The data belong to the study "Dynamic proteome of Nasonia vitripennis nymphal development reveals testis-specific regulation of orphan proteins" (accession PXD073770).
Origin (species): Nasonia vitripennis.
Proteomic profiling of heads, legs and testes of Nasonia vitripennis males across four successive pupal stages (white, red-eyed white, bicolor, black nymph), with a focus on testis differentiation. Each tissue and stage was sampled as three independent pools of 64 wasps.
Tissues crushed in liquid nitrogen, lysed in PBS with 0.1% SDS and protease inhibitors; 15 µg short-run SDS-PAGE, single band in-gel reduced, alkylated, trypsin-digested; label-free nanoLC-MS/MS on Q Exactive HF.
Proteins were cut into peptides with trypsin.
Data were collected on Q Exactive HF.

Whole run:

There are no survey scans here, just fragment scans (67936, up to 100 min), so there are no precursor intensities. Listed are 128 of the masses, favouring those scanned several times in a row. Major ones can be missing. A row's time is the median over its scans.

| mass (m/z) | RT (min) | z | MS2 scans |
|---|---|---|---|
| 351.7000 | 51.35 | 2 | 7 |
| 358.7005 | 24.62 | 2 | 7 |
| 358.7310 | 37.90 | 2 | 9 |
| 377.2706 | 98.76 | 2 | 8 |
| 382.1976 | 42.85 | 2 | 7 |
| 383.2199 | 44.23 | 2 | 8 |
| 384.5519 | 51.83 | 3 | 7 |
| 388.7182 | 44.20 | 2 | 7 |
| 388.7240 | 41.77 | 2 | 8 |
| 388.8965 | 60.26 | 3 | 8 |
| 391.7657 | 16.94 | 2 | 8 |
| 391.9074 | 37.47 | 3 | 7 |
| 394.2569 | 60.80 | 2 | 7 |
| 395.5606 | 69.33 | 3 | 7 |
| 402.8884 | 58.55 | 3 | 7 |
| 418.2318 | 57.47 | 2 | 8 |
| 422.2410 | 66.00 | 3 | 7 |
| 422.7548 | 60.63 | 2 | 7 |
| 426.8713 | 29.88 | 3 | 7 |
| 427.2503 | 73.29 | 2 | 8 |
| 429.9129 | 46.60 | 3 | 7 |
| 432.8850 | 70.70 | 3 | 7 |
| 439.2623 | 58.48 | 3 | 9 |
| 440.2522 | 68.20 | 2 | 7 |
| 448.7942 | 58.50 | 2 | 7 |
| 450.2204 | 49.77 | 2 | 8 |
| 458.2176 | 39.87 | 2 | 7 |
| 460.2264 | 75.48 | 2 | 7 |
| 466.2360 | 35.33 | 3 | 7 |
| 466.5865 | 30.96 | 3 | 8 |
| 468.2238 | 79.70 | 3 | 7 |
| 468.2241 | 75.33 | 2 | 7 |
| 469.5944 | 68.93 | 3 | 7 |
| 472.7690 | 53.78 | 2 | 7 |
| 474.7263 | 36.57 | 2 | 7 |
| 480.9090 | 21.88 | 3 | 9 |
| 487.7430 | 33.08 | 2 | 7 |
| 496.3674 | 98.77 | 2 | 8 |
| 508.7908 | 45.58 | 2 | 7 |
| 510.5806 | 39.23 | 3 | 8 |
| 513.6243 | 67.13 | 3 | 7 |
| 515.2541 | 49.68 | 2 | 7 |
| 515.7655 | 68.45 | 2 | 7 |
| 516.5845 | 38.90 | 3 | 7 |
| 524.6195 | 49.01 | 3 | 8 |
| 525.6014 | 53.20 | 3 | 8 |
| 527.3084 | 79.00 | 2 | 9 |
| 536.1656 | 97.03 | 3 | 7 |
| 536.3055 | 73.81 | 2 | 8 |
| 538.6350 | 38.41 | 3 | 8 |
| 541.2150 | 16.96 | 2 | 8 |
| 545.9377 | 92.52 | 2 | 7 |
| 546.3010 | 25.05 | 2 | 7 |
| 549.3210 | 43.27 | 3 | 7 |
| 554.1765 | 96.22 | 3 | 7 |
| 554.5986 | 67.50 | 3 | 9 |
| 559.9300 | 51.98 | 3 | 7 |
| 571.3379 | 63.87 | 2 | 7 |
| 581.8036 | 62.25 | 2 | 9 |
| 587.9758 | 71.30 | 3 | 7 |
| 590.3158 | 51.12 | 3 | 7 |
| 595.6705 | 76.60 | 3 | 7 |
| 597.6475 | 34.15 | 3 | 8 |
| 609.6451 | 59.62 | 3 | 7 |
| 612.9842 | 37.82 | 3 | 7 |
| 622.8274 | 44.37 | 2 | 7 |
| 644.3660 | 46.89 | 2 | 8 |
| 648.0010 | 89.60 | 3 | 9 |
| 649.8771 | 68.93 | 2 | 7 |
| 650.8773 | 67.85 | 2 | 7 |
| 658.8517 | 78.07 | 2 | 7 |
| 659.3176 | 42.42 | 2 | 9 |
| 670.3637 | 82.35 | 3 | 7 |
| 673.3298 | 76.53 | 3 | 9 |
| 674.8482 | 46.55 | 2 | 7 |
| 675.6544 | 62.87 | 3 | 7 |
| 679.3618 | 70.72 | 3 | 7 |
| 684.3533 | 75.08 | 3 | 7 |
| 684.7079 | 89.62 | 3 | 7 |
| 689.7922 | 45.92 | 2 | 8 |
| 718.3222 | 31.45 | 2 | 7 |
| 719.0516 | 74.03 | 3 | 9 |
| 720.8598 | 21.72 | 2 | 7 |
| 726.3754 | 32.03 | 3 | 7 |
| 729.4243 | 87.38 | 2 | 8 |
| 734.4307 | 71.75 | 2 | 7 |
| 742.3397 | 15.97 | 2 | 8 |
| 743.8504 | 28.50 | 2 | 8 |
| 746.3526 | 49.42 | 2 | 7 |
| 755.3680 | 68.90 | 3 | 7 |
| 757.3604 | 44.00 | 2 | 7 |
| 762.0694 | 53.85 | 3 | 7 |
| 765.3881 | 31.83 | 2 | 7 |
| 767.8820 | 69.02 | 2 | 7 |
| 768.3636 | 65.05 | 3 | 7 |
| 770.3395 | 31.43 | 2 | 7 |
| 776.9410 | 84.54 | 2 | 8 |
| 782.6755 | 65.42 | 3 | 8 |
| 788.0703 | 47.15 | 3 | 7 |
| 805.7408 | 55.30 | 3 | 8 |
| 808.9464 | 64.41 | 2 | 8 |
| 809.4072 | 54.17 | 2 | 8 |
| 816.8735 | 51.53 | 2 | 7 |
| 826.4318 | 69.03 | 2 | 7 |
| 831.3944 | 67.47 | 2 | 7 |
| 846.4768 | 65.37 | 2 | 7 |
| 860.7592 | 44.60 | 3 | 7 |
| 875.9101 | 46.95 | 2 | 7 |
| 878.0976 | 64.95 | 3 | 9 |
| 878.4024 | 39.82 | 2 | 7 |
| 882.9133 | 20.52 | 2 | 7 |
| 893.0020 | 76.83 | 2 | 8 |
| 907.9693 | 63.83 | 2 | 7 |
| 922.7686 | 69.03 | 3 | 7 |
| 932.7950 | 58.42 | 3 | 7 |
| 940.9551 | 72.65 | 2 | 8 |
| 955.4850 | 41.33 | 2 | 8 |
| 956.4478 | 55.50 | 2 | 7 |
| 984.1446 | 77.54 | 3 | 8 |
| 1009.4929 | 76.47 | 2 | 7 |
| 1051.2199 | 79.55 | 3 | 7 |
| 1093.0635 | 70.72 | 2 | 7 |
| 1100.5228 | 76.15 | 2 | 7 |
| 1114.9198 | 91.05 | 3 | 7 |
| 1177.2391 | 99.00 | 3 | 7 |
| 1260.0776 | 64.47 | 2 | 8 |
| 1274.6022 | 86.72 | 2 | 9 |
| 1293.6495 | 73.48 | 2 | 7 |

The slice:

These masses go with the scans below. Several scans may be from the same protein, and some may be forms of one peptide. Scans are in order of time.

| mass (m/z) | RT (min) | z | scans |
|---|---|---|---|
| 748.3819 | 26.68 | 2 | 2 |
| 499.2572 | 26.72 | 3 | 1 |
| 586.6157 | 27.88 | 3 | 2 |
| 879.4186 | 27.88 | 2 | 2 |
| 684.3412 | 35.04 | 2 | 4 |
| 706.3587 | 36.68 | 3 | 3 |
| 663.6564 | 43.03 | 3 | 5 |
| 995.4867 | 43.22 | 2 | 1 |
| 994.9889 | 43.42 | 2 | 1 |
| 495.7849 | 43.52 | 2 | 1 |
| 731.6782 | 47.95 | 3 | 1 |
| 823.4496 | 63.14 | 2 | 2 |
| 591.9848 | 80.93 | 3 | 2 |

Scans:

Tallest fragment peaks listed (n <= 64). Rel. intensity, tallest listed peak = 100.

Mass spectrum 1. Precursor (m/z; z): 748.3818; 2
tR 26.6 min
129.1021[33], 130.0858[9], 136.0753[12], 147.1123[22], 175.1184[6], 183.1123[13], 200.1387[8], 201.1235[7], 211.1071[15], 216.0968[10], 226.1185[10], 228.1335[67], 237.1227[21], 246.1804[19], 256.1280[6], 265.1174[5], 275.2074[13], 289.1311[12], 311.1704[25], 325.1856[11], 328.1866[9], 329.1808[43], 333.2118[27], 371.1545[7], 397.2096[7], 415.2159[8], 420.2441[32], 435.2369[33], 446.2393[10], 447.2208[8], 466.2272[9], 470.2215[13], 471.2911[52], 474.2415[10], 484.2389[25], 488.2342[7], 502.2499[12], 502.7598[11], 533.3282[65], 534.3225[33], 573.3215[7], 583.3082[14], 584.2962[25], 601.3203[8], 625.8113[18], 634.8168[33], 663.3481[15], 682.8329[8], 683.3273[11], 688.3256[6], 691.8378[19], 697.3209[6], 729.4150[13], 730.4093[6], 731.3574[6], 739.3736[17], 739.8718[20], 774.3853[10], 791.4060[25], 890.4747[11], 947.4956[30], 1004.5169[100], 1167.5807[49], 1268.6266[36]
Suggested sequence: LNTYGGVQEVC(+57.02)KK - very strong
From: Calcium-transporting ATPase (A0A7M7Q154)
Annotated peaks: 129.1021 -> y1-H2O+ | 130.0858 -> y1-NH3+ | 136.0753 -> Imm-Y | 147.1123 -> y1+ | 200.1387 -> a2+ | 211.1071 -> b2-NH3+ | 216.0968 -> int(NT) | 228.1335 -> b2+ | 237.1227 -> int(TY-CO) | 265.1174 -> int(TY) | 275.2074 -> y2+ | 289.1311 -> int(C(+57.02)K) | 311.1704 -> b3-H2O+ | 329.1808 -> b3+ | 435.2369 -> y3+ | 502.7598 -> y9++ | 584.2962 -> y10++ | 625.8113 -> y11-H2O++ | 634.8168 -> y11++ | 663.3481 -> y5+ | 682.8329 -> y12-H2O++ | 683.3273 -> y12-NH3++ | 688.3256 -> b7-NH3+ | 691.8378 -> y12++ | 739.3736 -> p-H2O++ | 739.8718 -> p-NH3++ | 774.3853 -> y6-NH3+ | 791.4060 -> y6+ | 890.4747 -> y7+ | 947.4956 -> y8+ | 1004.5169 -> y9+ | 1167.5807 -> y10+ | 1268.6266 -> y11+

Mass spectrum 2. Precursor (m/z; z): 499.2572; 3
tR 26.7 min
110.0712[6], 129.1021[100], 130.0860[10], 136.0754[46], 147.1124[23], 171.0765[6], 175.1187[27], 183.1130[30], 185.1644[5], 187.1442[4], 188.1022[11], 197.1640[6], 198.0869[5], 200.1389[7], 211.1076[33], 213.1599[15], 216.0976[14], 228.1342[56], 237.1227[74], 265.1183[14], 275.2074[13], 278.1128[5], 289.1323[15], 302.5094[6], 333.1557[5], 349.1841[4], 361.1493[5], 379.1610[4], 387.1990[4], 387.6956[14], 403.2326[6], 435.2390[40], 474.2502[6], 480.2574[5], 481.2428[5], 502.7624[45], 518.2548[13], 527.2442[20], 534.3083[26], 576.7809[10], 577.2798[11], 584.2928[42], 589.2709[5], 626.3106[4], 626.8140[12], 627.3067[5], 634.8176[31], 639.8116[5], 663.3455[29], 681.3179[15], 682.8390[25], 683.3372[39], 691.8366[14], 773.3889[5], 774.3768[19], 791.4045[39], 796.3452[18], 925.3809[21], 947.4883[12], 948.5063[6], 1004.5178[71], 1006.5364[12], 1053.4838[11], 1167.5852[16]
The same neutral mass as scan 1, in a different charge state and at about the same time. Recurring here: that scan's y6+, y8+, y9+, y9++, y10+, y10++, y11++ and y12++.
Suggested sequence: LNTYGGVQEVC(+57.02)KK - very strong
From: Calcium-transporting ATPase (A0A7M7Q154)
Annotated peaks: 129.1021 -> y1-H2O+ | 130.0860 -> y1-NH3+ | 136.0754 -> Imm-Y | 147.1124 -> y1+ | 188.1022 -> int(NT-CO) | 198.0869 -> int(NT-H2O) | 200.1389 -> a2+ | 211.1076 -> b2-NH3+ | 216.0976 -> int(NT) | 228.1342 -> b2+ | 237.1227 -> int(TY-CO) | 265.1183 -> int(TY) | 275.2074 -> y2+ | 278.1128 -> int(YGG) | 289.1323 -> int(C(+57.02)K) | 361.1493 -> int(NTY-H2O) | 379.1610 -> int(NTY) | 387.1990 -> y6-H2O++ | 387.6956 -> y6-NH3++ | 435.2390 -> y3+ | 474.2502 -> y8++ | 502.7624 -> y9++ | 534.3083 -> y4+ | 584.2928 -> y10++ | 626.3106 -> y11-NH3++ | 634.8176 -> y11++ | 663.3455 -> y5+ | 682.8390 -> y12-H2O++ | 683.3372 -> y12-H2O++ isotope | 691.8366 -> y12++ | 773.3889 -> y6-H2O+ | 774.3768 -> y6-NH3+ | 791.4045 -> y6+ | 947.4883 -> y8+ | 1004.5178 -> y9+ | 1167.5852 -> y10+
Probable second peptide in the scan: KLVVKEDYDVER [z=3] - 175.1187 -> y1+ | 403.2326 -> y3+ | 518.2548 -> y4+ | 681.3179 -> y5+ | 796.3452 -> y6+ | 1053.4838 -> y8+

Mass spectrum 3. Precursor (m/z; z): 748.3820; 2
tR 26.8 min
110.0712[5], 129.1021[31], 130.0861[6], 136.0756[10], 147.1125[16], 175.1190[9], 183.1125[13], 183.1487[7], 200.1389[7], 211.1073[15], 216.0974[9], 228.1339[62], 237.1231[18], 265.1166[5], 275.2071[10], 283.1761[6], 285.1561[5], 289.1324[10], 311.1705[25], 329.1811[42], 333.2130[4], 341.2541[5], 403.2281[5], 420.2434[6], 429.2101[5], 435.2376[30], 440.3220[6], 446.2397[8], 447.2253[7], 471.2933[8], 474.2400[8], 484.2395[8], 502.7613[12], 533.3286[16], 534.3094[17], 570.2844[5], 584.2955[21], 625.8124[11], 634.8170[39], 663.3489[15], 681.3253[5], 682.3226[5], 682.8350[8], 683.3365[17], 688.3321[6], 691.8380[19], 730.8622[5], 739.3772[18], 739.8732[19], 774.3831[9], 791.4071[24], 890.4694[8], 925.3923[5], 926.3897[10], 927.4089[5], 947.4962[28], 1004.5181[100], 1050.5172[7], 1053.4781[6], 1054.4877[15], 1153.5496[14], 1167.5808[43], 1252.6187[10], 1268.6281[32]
Same neutral mass as scan 2, in a different charge state and at about the same time. Shared peaks include that scan's y6+, y8+, y9+, y9++, y10+, y10++, y11++ and y12++.
Suggested sequence: LNTYGGVQEVC(+57.02)KK - very strong
From: Calcium-transporting ATPase (A0A7M7Q154)
Annotated peaks: 129.1021 -> y1-H2O+ | 130.0861 -> y1-NH3+ | 136.0756 -> Imm-Y | 147.1125 -> y1+ | 200.1389 -> a2+ | 211.1073 -> b2-NH3+ | 216.0974 -> int(NT) | 228.1339 -> b2+ | 237.1231 -> int(TY-CO) | 265.1166 -> int(TY) | 275.2071 -> y2+ | 285.1561 -> int(GVQ) | 289.1324 -> int(C(+57.02)K) | 311.1705 -> b3-H2O+ | 329.1811 -> b3+ | 435.2376 -> y3+ | 502.7613 -> y9++ | 534.3094 -> y4+ | 584.2955 -> y10++ | 625.8124 -> y11-H2O++ | 634.8170 -> y11++ | 663.3489 -> y5+ | 682.8350 -> y12-H2O++ | 688.3321 -> b7-NH3+ | 691.8380 -> y12++ | 739.3772 -> p-H2O++ | 739.8732 -> p-NH3++ | 774.3831 -> y6-NH3+ | 791.4071 -> y6+ | 890.4694 -> y7+ | 947.4962 -> y8+ | 1004.5181 -> y9+ | 1167.5808 -> y10+ | 1268.6281 -> y11+
Probable second peptide in the scan: KLVVKEDYDVER [z=2] - 175.1190 -> y1+ | 341.2541 -> b3+ | 403.2281 -> y3+ | 440.3220 -> b4+ | 925.3923 -> y7+ | 1053.4781 -> y8+

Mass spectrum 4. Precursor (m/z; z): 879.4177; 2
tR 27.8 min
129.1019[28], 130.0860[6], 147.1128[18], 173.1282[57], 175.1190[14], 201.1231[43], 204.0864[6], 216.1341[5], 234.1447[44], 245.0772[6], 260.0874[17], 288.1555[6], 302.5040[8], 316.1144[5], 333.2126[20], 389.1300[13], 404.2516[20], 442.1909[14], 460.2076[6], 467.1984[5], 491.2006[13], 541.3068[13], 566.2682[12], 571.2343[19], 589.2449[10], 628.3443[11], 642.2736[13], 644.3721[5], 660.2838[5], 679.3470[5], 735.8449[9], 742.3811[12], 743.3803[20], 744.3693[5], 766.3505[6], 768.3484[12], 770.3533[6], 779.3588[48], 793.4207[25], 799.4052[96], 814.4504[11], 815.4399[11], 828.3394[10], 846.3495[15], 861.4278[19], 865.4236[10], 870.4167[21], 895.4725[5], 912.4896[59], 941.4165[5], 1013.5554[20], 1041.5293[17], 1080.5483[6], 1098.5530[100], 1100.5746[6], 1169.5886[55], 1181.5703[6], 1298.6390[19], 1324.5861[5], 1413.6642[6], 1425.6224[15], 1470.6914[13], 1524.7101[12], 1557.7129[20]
Suggested sequence: SLSGDEAGEIGNSHAVSK - very strong
From: a variant or close relative of Calcium-transporting ATPase (A0A7M7Q154)
Annotated peaks: 129.1019 -> y1-H2O+ | 130.0860 -> y1-NH3+ | 147.1128 -> y1+ | 173.1282 -> a2+ | 201.1231 -> b2+ | 216.1341 -> y2-H2O+ | 234.1447 -> y2+ | 245.0772 -> int(DE) | 260.0874 -> int(SGD) | 288.1555 -> b3+ | 316.1144 -> int(DEA) | 333.2126 -> y3+ | 389.1300 -> int(SGDE) | 404.2516 -> y4+ | 442.1909 -> b5-H2O+ | 460.2076 -> b5+ | 541.3068 -> y5+ | 571.2343 -> b6-H2O+ | 589.2449 -> b6+ | 628.3443 -> y6+ | 642.2736 -> b7-H2O+ | 660.2838 -> b7+ | 735.8449 -> y15++ | 742.3811 -> y7+ | 770.3533 -> y16-H2O++ | 779.3588 -> y16++ | 799.4052 -> y8+ | 828.3394 -> b9-H2O+ | 846.3495 -> b9+ | 870.4167 -> p-H2O++ | 895.4725 -> y9-NH3+ | 912.4896 -> y9+ | 941.4165 -> b10-H2O+ | 1041.5293 -> y10+ | 1080.5483 -> y11-H2O+ | 1098.5530 -> y11+ | 1169.5886 -> y12+ | 1298.6390 -> y13+ | 1413.6642 -> y14+ | 1425.6224 -> b15+ | 1470.6914 -> y15+ | 1524.7101 -> b16+ | 1557.7129 -> y16+

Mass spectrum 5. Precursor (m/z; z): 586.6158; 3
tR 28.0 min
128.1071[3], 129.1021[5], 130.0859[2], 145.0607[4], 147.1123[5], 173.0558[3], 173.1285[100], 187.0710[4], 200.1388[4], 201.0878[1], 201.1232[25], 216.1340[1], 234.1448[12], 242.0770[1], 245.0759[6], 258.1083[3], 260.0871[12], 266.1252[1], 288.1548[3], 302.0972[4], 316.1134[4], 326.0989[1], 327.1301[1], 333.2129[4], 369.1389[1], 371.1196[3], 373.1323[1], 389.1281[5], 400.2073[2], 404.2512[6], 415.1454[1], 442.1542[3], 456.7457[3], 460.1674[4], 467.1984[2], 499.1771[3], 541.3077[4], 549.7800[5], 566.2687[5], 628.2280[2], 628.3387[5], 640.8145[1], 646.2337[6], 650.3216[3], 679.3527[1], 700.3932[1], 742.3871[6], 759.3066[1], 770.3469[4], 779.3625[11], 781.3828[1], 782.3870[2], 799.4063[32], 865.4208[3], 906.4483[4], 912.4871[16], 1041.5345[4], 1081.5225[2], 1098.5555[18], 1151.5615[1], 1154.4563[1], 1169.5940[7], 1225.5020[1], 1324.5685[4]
The same neutral mass as scan 4, in a different charge state and at about the same time. Shared peaks include scan 4's y6+, y7+, y8+, y9+, y10+, y11+, y12+ and y16++.
Suggested sequence: SLSGDEAGEIGNSHAVSK - very strong
From: a variant or close relative of Calcium-transporting ATPase (A0A7M7Q154)
Annotated peaks: 129.1021 -> y1-H2O+ | 130.0859 -> y1-NH3+ | 145.0607 -> int(SG) | 147.1123 -> y1+ | 173.0558 -> int(GD) | 173.1285 -> a2+ | 187.0710 -> int(GE) | 201.0878 -> int(EA) | 201.1232 -> b2+ | 216.1340 -> y2-H2O+ | 234.1448 -> y2+ | 242.0770 -> int(SGD-H2O) | 245.0759 -> int(DE) | 258.1083 -> int(EAG) | 260.0871 -> int(SGD) | 288.1548 -> b3+ | 302.0972 -> int(GDE) | 316.1134 -> int(DEA) | 333.2129 -> y3+ | 373.1323 -> int(GDEA) | 389.1281 -> int(SGDE) | 400.2073 -> y8++ | 404.2512 -> y4+ | 456.7457 -> y9++ | 541.3077 -> y5+ | 549.7800 -> y11++ | 628.3387 -> y6+ | 640.8145 -> y13-H2O++ | 742.3871 -> y7+ | 770.3469 -> y16-H2O++ | 779.3625 -> y16++ | 781.3828 -> y8-H2O+ | 782.3870 -> y8-NH3+ | 799.4063 -> y8+ | 912.4871 -> y9+ | 1041.5345 -> y10+ | 1081.5225 -> y11-NH3+ | 1098.5555 -> y11+ | 1151.5615 -> y12-H2O+ | 1169.5940 -> y12+

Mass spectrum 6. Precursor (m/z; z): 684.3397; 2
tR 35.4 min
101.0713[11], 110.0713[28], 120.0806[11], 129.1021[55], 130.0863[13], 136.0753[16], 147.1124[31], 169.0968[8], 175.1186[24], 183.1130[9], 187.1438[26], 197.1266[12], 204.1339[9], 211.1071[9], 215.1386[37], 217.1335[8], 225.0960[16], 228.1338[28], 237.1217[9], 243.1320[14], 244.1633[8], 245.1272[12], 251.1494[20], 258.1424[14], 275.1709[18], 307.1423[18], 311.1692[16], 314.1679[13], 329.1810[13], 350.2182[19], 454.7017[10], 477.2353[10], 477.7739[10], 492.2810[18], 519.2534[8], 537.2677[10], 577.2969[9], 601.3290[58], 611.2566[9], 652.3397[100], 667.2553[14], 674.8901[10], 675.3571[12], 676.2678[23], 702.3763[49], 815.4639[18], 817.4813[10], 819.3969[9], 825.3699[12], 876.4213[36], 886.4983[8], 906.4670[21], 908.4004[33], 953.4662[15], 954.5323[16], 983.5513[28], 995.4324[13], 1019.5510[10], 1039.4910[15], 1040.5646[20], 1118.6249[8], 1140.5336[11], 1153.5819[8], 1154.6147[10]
Against scan 1, the neutral mass is about 128.08 Da lighter. Shared peaks include that scan's b2+, b3+ and y1+. Moved by the same mass: that scan's y8+ to 819.3969 (y7+ here), y9+ to 876.4213 (y8+ here), y10+ to 1039.4910 (y9+ here), y11+ to 1140.5336 (y10+ here).
Suggested sequence: LNTYGGVQEVC(+57.02)K - strong
From: Calcium-transporting ATPase (A0A7M7Q154)
Annotated peaks: 101.0713 -> Imm-Q | 129.1021 -> y1-H2O+ | 130.0863 -> y1-NH3+ | 136.0753 -> Imm-Y | 147.1124 -> y1+ | 211.1071 -> b2-NH3+ | 228.1338 -> b2+ | 307.1423 -> y2+ | 311.1692 -> b3-H2O+ | 329.1810 -> b3+ | 819.3969 -> y7+ | 876.4213 -> y8+ | 1039.4910 -> y9+ | 1140.5336 -> y10+
Probable second peptide in the scan: LTNGPALTPSAAAGK [z=2] - 204.1339 -> y2+ | 215.1386 -> b2+ | 275.1709 -> y3+ | 601.3290 -> y7+ | 702.3763 -> y8+ | 815.4639 -> y9+ | 886.4983 -> y10+ | 983.5513 -> y11+ | 1040.5646 -> y12+ | 1154.6147 -> y13+

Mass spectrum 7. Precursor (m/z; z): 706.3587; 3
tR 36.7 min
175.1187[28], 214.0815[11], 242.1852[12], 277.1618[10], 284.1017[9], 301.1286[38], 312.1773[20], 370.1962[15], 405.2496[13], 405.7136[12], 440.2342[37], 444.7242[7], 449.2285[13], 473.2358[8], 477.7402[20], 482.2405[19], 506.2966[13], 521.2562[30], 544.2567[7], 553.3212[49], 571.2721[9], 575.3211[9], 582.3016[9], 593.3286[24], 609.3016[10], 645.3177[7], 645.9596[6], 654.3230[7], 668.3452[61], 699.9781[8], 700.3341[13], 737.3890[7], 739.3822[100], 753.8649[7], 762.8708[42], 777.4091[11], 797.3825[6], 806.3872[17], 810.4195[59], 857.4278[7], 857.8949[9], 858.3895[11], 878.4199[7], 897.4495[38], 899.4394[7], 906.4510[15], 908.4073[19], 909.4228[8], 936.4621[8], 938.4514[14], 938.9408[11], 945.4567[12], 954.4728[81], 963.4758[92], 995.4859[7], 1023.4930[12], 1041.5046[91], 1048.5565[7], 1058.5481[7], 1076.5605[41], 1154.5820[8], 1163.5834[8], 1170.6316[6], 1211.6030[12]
Suggested sequence: KLYTSPSEGLSGSAADIQHR - very strong
From: Calcium-transporting ATPase (A0A7M7Q154)
Annotated peaks: 175.1187 -> y1+ | 242.1852 -> b2+ | 277.1618 -> y4++ | 312.1773 -> y2+ | 370.1962 -> y6++ | 405.2496 -> b3+ | 405.7136 -> y7++ | 440.2342 -> y3+ | 444.7242 -> b8-H2O++ | 449.2285 -> y8++ | 473.2358 -> b9-H2O++ | 477.7402 -> y9++ | 482.2405 -> b9++ | 506.2966 -> b4+ | 521.2562 -> y10++ | 553.3212 -> y4+ | 571.2721 -> int(PSEGLS) | 575.3211 -> b5-H2O+ | 582.3016 -> b11++ | 593.3286 -> b5+ | 645.3177 -> b13-H2O++ | 654.3230 -> b13++ | 668.3452 -> y5+ | 739.3822 -> y6+ | 753.8649 -> y15-H2O++ | 762.8708 -> y15++ | 777.4091 -> b7+ | 797.3825 -> y16-H2O++ | 806.3872 -> y16++ | 810.4195 -> y7+ | 897.4495 -> y8+ | 906.4510 -> b8+ | 936.4621 -> y9-H2O+ | 938.4514 -> y18++ | 945.4567 -> b9-H2O+ | 954.4728 -> y9+ | 963.4758 -> b9+ | 1023.4930 -> y10-H2O+ | 1041.5046 -> y10+ | 1058.5481 -> b10-H2O+ | 1076.5605 -> b10+ | 1154.5820 -> y11+ | 1163.5834 -> b11+ | 1211.6030 -> y12+

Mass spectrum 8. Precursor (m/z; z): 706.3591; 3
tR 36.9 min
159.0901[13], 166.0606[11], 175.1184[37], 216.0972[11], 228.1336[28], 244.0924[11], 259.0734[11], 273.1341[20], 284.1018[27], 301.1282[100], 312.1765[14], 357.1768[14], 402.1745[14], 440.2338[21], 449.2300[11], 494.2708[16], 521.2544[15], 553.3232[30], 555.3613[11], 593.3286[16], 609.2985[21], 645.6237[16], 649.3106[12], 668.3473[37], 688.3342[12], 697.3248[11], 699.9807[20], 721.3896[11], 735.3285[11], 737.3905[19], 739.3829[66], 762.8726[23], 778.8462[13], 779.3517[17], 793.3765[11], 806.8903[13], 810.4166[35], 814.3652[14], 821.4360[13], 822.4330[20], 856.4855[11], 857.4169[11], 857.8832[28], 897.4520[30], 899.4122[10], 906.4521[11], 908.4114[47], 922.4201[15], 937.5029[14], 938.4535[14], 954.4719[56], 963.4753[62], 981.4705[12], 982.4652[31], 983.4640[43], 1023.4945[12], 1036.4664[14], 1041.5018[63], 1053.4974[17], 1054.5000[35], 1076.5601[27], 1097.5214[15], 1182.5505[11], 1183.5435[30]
The same precursor as scan 7 and at about the same time. Shared peaks include scan 7's y7+, y8+, y8++, y9+, y10+, y10++, y15++ and y18++.
Suggested sequence: KLYTSPSEGLSGSAADIQHR - very strong
From: Calcium-transporting ATPase (A0A7M7Q154)
Annotated peaks: 175.1184 -> y1+ | 216.0972 -> int(GSA) | 312.1765 -> y2+ | 357.1768 -> int(DIQ) | 440.2338 -> y3+ | 449.2300 -> y8++ | 521.2544 -> y10++ | 553.3232 -> y4+ | 593.3286 -> b5+ | 668.3473 -> y5+ | 739.3829 -> y6+ | 762.8726 -> y15++ | 810.4166 -> y7+ | 897.4520 -> y8+ | 906.4521 -> b8+ | 938.4535 -> y18++ | 954.4719 -> y9+ | 963.4753 -> b9+ | 1023.4945 -> y10-H2O+ | 1041.5018 -> y10+ | 1076.5601 -> b10+
Probable second peptide in the scan: YHTSASGDEAC(+57.02)SLKDYVGR [z=3] - 301.1282 -> b2+ | 402.1745 -> b3+ | 494.2708 -> y4+ | 609.2985 -> y5+ | 737.3905 -> y6+ | 937.5029 -> y8+

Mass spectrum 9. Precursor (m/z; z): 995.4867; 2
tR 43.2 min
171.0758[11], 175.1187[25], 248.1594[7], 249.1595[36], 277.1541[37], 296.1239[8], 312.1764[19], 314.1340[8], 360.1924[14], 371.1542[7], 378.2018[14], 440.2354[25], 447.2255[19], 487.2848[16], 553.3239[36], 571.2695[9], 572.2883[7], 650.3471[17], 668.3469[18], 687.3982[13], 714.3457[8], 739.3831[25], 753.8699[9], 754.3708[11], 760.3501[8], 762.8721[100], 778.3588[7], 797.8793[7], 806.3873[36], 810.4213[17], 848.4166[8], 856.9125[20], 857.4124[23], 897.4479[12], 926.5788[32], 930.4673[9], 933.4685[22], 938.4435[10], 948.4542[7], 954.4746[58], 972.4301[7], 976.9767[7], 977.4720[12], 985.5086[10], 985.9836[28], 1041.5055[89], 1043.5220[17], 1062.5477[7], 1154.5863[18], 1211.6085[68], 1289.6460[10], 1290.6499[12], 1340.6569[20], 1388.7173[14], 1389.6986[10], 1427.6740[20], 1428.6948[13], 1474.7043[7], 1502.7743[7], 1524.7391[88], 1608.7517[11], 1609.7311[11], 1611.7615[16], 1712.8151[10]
Suggested sequence: LYTSPSEGLSGSAADIQHR selected as M+1 - very strong
From: Calcium-transporting ATPase (A0A7M7Q154)
Annotated peaks: 175.1187 -> y1+ | 249.1595 -> a2+ | 277.1541 -> b2+ | 296.1239 -> int(PSE-H2O) | 312.1764 -> y2+ | 314.1340 -> int(PSE) | 360.1924 -> b3-H2O+ | 371.1542 -> int(PSEG) | 378.2018 -> b3+ | 440.2354 -> y3+ | 447.2255 -> b4-H2O+ | 553.3239 -> y4+ | 571.2695 -> int(PSEGLS) | 668.3469 -> y5+ | 714.3457 -> y14++ | 739.3831 -> y6+ | 753.8699 -> y15-H2O++ | 754.3708 -> y15-H2O++ isotope | 760.3501 -> b7-H2O+ | 762.8721 -> y15++ | 778.3588 -> b7+ | 797.8793 -> y16-NH3++ | 806.3873 -> y16++ | 810.4213 -> y7+ | 856.9125 -> y17++ | 857.4124 -> y17++ isotope | 897.4479 -> y8+ | 938.4435 -> y18++ | 954.4746 -> y9+ | 985.9836 -> p-H2O++ | 1041.5055 -> y10+ | 1154.5863 -> y11+ | 1211.6085 -> y12+ | 1340.6569 -> y13+ | 1427.6740 -> y14+ | 1524.7391 -> y15+ | 1611.7615 -> y16+ | 1712.8151 -> y17+

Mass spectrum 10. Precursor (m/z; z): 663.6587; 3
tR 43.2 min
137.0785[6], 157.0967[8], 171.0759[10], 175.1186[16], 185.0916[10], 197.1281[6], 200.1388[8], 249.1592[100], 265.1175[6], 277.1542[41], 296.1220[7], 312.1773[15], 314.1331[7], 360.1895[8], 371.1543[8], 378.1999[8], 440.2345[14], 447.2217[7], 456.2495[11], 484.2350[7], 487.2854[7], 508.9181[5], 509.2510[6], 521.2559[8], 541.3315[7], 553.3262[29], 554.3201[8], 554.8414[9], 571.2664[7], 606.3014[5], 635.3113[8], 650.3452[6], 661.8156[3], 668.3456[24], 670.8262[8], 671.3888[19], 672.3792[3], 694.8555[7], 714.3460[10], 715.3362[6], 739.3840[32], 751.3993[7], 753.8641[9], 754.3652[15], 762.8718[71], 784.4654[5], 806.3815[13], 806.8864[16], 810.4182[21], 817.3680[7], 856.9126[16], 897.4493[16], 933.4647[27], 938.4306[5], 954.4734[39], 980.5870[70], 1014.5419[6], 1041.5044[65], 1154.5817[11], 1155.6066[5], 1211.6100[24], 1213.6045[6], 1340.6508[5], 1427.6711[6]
Compared with scan 7, the neutral mass is about 128.10 Da lighter. Recurring here: that scan's y8+, y9+, y10+, y10++, y11+, y12+, y15++ and y16++. Moved by the same mass: scan 7's b3+ to 277.1542 (b2+ here), b4+ to 378.1999 (b3+ here).
Suggested sequence: LYTSPSEGLSGSAADIQHR - very strong
From: Calcium-transporting ATPase (A0A7M7Q154)
Annotated peaks: 157.0967 -> int(SP-CO) | 175.1186 -> y1+ | 185.0916 -> int(SP) | 249.1592 -> a2+ | 265.1175 -> int(YT) | 277.1542 -> b2+ | 296.1220 -> int(PSE-H2O) | 312.1773 -> y2+ | 314.1331 -> int(PSE) | 360.1895 -> b3-H2O+ | 371.1543 -> int(PSEG) | 378.1999 -> b3+ | 440.2345 -> y3+ | 447.2217 -> b4-H2O+ | 484.2350 -> int(PSEGL) | 521.2559 -> y10++ | 571.2664 -> int(PSEGLS) | 606.3014 -> y12++ | 668.3456 -> y5+ | 670.8262 -> y13++ | 714.3460 -> y14++ | 739.3840 -> y6+ | 753.8641 -> y15-H2O++ | 754.3652 -> y15-NH3++ | 762.8718 -> y15++ | 806.3815 -> y16++ | 806.8864 -> y16++ isotope | 810.4182 -> y7+ | 817.3680 -> b8-H2O+ | 856.9126 -> y17++ | 897.4493 -> y8+ | 954.4734 -> y9+ | 1041.5044 -> y10+ | 1154.5817 -> y11+ | 1211.6100 -> y12+ | 1340.6508 -> y13+ | 1427.6711 -> y14+

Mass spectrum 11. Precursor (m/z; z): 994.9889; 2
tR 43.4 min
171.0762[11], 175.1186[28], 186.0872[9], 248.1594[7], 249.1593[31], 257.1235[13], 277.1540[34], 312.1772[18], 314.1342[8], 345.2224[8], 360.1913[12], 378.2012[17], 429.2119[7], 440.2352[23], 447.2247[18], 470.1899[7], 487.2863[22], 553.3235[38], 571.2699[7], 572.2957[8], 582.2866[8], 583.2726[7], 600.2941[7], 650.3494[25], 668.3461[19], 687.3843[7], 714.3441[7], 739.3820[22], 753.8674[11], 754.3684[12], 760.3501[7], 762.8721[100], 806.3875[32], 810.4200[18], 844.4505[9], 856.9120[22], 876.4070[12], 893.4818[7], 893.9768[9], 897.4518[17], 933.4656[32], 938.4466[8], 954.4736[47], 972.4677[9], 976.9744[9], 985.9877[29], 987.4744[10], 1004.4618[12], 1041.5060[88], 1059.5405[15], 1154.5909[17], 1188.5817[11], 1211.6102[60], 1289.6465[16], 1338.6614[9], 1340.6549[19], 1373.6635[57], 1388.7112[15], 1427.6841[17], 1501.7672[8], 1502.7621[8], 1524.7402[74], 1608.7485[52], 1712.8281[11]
Same neutral mass as scan 10, in a different charge state and at about the same time. The peaks in common include scan 10's y11+, y12+, y13+, y14+, y14++, y15++, y16++ and y17++.
Suggested sequence: LYTSPSEGLSGSAADIQHR - very strong
From: Calcium-transporting ATPase (A0A7M7Q154)
Annotated peaks: 175.1186 -> y1+ | 249.1593 -> a2+ | 277.1540 -> b2+ | 312.1772 -> y2+ | 314.1342 -> int(PSE) | 360.1913 -> b3-H2O+ | 378.2012 -> b3+ | 440.2352 -> y3+ | 447.2247 -> b4-H2O+ | 553.3235 -> y4+ | 571.2699 -> int(PSEGLS) | 668.3461 -> y5+ | 714.3441 -> y14++ | 739.3820 -> y6+ | 753.8674 -> y15-H2O++ | 754.3684 -> y15-H2O++ isotope | 760.3501 -> b7-H2O+ | 762.8721 -> y15++ | 806.3875 -> y16++ | 810.4200 -> y7+ | 856.9120 -> y17++ | 897.4518 -> y8+ | 938.4466 -> y18++ | 954.4736 -> y9+ | 985.9877 -> p-H2O++ | 1041.5060 -> y10+ | 1154.5909 -> y11+ | 1211.6102 -> y12+ | 1340.6549 -> y13+ | 1427.6841 -> y14+ | 1524.7402 -> y15+ | 1712.8281 -> y17+

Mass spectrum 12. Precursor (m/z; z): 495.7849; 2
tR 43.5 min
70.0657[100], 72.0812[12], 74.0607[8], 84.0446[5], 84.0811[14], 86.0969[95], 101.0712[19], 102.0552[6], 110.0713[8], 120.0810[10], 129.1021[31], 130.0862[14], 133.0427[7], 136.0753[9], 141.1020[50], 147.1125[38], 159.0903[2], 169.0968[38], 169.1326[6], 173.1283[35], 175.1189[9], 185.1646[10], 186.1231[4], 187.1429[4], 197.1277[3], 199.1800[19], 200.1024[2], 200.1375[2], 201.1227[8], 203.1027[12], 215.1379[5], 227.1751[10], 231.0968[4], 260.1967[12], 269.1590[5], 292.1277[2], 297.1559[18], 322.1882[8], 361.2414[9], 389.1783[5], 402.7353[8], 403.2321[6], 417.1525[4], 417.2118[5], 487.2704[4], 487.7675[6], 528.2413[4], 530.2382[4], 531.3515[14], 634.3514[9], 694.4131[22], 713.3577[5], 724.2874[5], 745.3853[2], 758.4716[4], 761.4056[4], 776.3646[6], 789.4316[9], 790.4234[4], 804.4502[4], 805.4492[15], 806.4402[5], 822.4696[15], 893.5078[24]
Suggested sequence: PAQYGLTLK - very strong
From: Calcium-transporting ATPase (A0A7M7Q154)
Annotated peaks: 70.0657 -> Imm-P | 74.0607 -> Imm-T | 84.0446 -> Imm-Q-NH3 | 84.0811 -> Imm-K-NH3 | 86.0969 -> Imm-L/I | 101.0712 -> Imm-Q | 129.1021 -> y1-H2O+ | 130.0862 -> y1-NH3+ | 136.0753 -> Imm-Y | 141.1020 -> a2+ | 147.1125 -> y1+ | 169.0968 -> b2+ | 187.1429 -> int(LT-CO) | 197.1277 -> int(LT-H2O) | 200.1024 -> int(AQ) | 215.1379 -> int(LT) | 260.1967 -> y2+ | 269.1590 -> a3+ | 292.1277 -> int(QY) | 297.1559 -> b3+ | 361.2414 -> y3+ | 402.7353 -> y7-H2O++ | 487.2704 -> p-NH3++ | 531.3515 -> y5+ | 694.4131 -> y6+ | 713.3577 -> b7-H2O+ | 805.4492 -> y7-NH3+ | 822.4696 -> y7+ | 893.5078 -> y8+

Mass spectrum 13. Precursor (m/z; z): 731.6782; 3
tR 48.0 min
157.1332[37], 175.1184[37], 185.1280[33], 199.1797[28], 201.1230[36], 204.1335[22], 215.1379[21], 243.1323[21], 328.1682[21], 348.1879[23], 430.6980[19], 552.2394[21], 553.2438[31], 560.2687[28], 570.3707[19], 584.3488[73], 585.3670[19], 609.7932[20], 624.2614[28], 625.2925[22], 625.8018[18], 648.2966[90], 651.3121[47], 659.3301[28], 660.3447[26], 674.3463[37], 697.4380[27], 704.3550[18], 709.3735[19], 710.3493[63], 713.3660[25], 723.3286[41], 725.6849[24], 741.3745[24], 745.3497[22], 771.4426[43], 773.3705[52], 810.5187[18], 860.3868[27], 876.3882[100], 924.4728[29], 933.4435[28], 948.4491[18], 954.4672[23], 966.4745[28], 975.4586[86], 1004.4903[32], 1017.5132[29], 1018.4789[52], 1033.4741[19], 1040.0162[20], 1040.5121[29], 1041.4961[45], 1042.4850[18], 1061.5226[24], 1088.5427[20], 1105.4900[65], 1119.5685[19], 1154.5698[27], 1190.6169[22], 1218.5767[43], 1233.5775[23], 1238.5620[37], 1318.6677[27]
Suggested sequence: KGEAFDPMVLSGTHVM(+15.99)EGSGK - strong
From: Calcium-transporting ATPase (A0A7M7Q154)
Annotated peaks: 204.1335 -> y2+ | 328.1682 -> int(PMV) | 348.1879 -> y4+ | 430.6980 -> y8++ | 553.2438 -> y11++ | 560.2687 -> y6-CH4SO+ | 609.7932 -> y12++ | 624.2614 -> y6+ | 648.2966 -> b6+ | 659.3301 -> y13++ | 710.3493 -> p-CH4SO+++ | 723.3286 -> y7+ | 725.6849 -> p-H2O+++ | 741.3745 -> y15-CH4SO++ | 745.3497 -> b7+ | 773.3705 -> y15++ | 860.3868 -> y8+ | 876.3882 -> b8+ | 954.4672 -> y10-CH4SO+ | 975.4586 -> b9+ | 1041.4961 -> y11-CH4SO+ | 1088.5427 -> b10+ | 1105.4900 -> y11+ | 1154.5698 -> y12-CH4SO+ | 1218.5767 -> y12+

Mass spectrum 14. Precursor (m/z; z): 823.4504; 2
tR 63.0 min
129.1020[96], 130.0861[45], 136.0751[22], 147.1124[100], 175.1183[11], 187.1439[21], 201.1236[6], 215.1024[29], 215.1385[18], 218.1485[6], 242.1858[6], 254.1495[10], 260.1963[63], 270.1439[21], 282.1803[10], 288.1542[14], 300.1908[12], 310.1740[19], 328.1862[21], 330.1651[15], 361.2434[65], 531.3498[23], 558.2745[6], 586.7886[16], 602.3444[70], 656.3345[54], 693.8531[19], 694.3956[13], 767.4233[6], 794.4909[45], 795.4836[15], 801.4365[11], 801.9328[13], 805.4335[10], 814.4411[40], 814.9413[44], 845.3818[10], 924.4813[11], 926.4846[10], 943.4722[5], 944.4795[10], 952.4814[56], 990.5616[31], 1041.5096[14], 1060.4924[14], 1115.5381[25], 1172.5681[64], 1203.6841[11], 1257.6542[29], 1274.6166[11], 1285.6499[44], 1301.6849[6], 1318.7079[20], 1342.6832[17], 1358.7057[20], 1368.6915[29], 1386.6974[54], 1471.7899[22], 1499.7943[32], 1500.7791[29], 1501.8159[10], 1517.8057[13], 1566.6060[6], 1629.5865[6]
Against scan 12, the neutral mass is about 655.33 Da heavier. The peaks in common include that scan's y1+, y2+, y3+ and y5+. Shifted by that mass: scan 12's b3+ to 952.4814 (b9+ here).
Suggested sequence: (+42.01)-ATIDGRPAQYGLTLK - very strong
From: Calcium-transporting ATPase (A0A7M7Q154)
Annotated peaks: 129.1020 -> y1-H2O+ | 130.0861 -> y1-NH3+ | 136.0751 -> Imm-Y | 147.1124 -> y1+ | 187.1439 -> int(TI-CO) | 215.1024 -> b2+ | 215.1385 -> int(TI) | 242.1858 -> y2-H2O+ | 260.1963 -> y2+ | 300.1908 -> a3+ | 310.1740 -> b3-H2O+ | 328.1862 -> b3+ | 330.1651 -> int(TID) | 361.2434 -> y3+ | 531.3498 -> y5+ | 558.2745 -> b10++ | 586.7886 -> b11++ | 602.3444 -> y11++ | 656.3345 -> b6+ | 693.8531 -> b13++ | 814.4411 -> p-H2O++ | 814.9413 -> p-NH3++ | 924.4813 -> a9+ | 952.4814 -> b9+ | 990.5616 -> y9+ | 1115.5381 -> b10+ | 1172.5681 -> b11+ | 1203.6841 -> y11+ | 1257.6542 -> a12+ | 1285.6499 -> b12+ | 1301.6849 -> y12-NH3+ | 1318.7079 -> y12+ | 1358.7057 -> a13+ | 1368.6915 -> b13-H2O+ | 1386.6974 -> b13+ | 1471.7899 -> a14+ | 1499.7943 -> b14+

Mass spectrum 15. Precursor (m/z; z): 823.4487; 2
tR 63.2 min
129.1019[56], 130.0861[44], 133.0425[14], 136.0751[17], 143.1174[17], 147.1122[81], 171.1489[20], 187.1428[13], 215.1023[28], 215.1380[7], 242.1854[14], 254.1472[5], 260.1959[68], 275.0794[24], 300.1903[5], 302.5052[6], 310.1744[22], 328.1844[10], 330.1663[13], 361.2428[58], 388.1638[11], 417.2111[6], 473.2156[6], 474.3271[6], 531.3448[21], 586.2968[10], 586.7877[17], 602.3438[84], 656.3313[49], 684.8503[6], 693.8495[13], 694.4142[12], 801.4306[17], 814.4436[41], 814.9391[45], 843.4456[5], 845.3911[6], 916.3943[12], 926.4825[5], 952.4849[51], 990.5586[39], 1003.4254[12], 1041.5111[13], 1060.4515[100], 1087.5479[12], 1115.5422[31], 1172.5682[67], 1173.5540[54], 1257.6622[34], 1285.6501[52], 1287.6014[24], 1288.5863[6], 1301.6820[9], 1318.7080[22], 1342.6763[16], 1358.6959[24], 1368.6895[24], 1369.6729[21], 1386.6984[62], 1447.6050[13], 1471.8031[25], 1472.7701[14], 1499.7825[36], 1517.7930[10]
Same precursor as scan 14 and at about the same time. Shared peaks include that scan's b14+, y1+, y2+, y3+, y5+, y9+, y11++ and y12+.
Suggested sequence: (+42.01)-ATIDGRPAQYGLTLK - very strong
From: Calcium-transporting ATPase (A0A7M7Q154)
Annotated peaks: 129.1019 -> y1-H2O+ | 130.0861 -> y1-NH3+ | 136.0751 -> Imm-Y | 147.1122 -> y1+ | 187.1428 -> int(TI-CO) | 215.1023 -> b2+ | 215.1380 -> int(TI) | 242.1854 -> y2-H2O+ | 260.1959 -> y2+ | 300.1903 -> a3+ | 310.1744 -> b3-H2O+ | 328.1844 -> b3+ | 330.1663 -> int(TID) | 361.2428 -> y3+ | 474.3271 -> y4+ | 531.3448 -> y5+ | 586.7877 -> b11++ | 602.3438 -> y11++ | 656.3313 -> b6+ | 684.8503 -> b13-H2O++ | 693.8495 -> b13++ | 694.4142 -> y6+ | 814.4436 -> p-H2O++ | 814.9391 -> p-NH3++ | 952.4849 -> b9+ | 990.5586 -> y9+ | 1087.5479 -> a10+ | 1115.5422 -> b10+ | 1172.5682 -> b11+ | 1257.6622 -> a12+ | 1285.6501 -> b12+ | 1301.6820 -> y12-NH3+ | 1318.7080 -> y12+ | 1358.6959 -> a13+ | 1368.6895 -> b13-H2O+ | 1369.6729 -> b13-NH3+ | 1386.6984 -> b13+ | 1499.7825 -> b14+
Probable second peptide in the scan: VVC(+57.02)NIGSSMSC(+57.02)YLR [z=2] - 473.2156 -> b4+ | 586.2968 -> b5+ | 916.3943 -> y7+ | 1003.4254 -> y8+ | 1060.4515 -> y9+ | 1447.6050 -> y12+

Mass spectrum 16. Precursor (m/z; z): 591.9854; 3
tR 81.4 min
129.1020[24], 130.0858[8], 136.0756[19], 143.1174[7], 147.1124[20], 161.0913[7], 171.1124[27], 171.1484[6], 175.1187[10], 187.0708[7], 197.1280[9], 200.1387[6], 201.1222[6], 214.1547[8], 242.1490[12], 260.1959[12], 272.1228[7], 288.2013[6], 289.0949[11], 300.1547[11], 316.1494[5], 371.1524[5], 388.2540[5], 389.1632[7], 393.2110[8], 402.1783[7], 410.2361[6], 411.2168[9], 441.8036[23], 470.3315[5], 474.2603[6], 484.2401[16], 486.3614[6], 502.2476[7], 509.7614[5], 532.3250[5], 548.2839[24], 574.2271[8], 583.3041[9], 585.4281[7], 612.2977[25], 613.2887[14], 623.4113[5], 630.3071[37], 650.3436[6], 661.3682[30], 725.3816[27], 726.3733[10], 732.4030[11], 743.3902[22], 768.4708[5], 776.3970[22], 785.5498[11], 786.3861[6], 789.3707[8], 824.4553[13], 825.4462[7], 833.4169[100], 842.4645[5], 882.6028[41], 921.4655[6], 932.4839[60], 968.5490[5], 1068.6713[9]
Suggested sequence: QISVSDIVVGDIC(+57.02)QIK - very strong
From: Calcium-transporting ATPase (A0A7M7Q154)
Annotated peaks: 129.1020 -> y1-H2O+ | 130.0858 -> y1-NH3+ | 147.1124 -> y1+ | 201.1222 -> int(IS) | 214.1547 -> a2+ | 242.1490 -> b2+ | 260.1959 -> y2+ | 272.1228 -> int(VGD) | 289.0949 -> int(C(+57.02)Q) | 316.1494 -> int(SDI) | 388.2540 -> y3+ | 389.1632 -> int(SVSD) | 402.1783 -> int(IC(+57.02)Q) | 410.2361 -> b4-H2O+ | 548.2839 -> y4+ | 612.2977 -> b6-H2O+ | 630.3071 -> b6+ | 661.3682 -> y5+ | 725.3816 -> b7-H2O+ | 743.3902 -> b7+ | 776.3970 -> y6+ | 824.4553 -> b8-H2O+ | 833.4169 -> y7+ | 842.4645 -> b8+ | 932.4839 -> y8+

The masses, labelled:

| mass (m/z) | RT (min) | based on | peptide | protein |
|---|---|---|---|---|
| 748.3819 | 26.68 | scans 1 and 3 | LNTYGGVQEVC(+57.02)KK | Calcium-transporting ATPase (A0A7M7Q154) |
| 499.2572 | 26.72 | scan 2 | LNTYGGVQEVC(+57.02)KK | Calcium-transporting ATPase (A0A7M7Q154) |
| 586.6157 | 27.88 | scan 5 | SLSGDEAGEIGNSHAVSK | a variant or close relative of Calcium-transporting ATPase (A0A7M7Q154) |
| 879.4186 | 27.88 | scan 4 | SLSGDEAGEIGNSHAVSK | a variant or close relative of Calcium-transporting ATPase (A0A7M7Q154) |
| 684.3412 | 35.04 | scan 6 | LNTYGGVQEVC(+57.02)K | Calcium-transporting ATPase (A0A7M7Q154) |
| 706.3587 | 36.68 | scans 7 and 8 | KLYTSPSEGLSGSAADIQHR | Calcium-transporting ATPase (A0A7M7Q154) |
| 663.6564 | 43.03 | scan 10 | LYTSPSEGLSGSAADIQHR | Calcium-transporting ATPase (A0A7M7Q154) |
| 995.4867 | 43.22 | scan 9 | LYTSPSEGLSGSAADIQHR selected as M+1 | Calcium-transporting ATPase (A0A7M7Q154) |
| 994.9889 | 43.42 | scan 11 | LYTSPSEGLSGSAADIQHR | Calcium-transporting ATPase (A0A7M7Q154) |
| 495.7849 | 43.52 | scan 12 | PAQYGLTLK | Calcium-transporting ATPase (A0A7M7Q154) |
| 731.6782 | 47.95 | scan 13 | KGEAFDPMVLSGTHVM(+15.99)EGSGK | Calcium-transporting ATPase (A0A7M7Q154) |
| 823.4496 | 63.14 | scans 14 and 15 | (+42.01)-ATIDGRPAQYGLTLK | Calcium-transporting ATPase (A0A7M7Q154) |
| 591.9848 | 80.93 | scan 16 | QISVSDIVVGDIC(+57.02)QIK | Calcium-transporting ATPase (A0A7M7Q154) |

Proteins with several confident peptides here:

- Scans 1, 2, 3, 4, 5, 6, 7, 8, 9, 10, 11, 12, 13, 14, 15 and 16: 9 peptides of Calcium-transporting ATPase (A0A7M7Q154) or of its close relatives.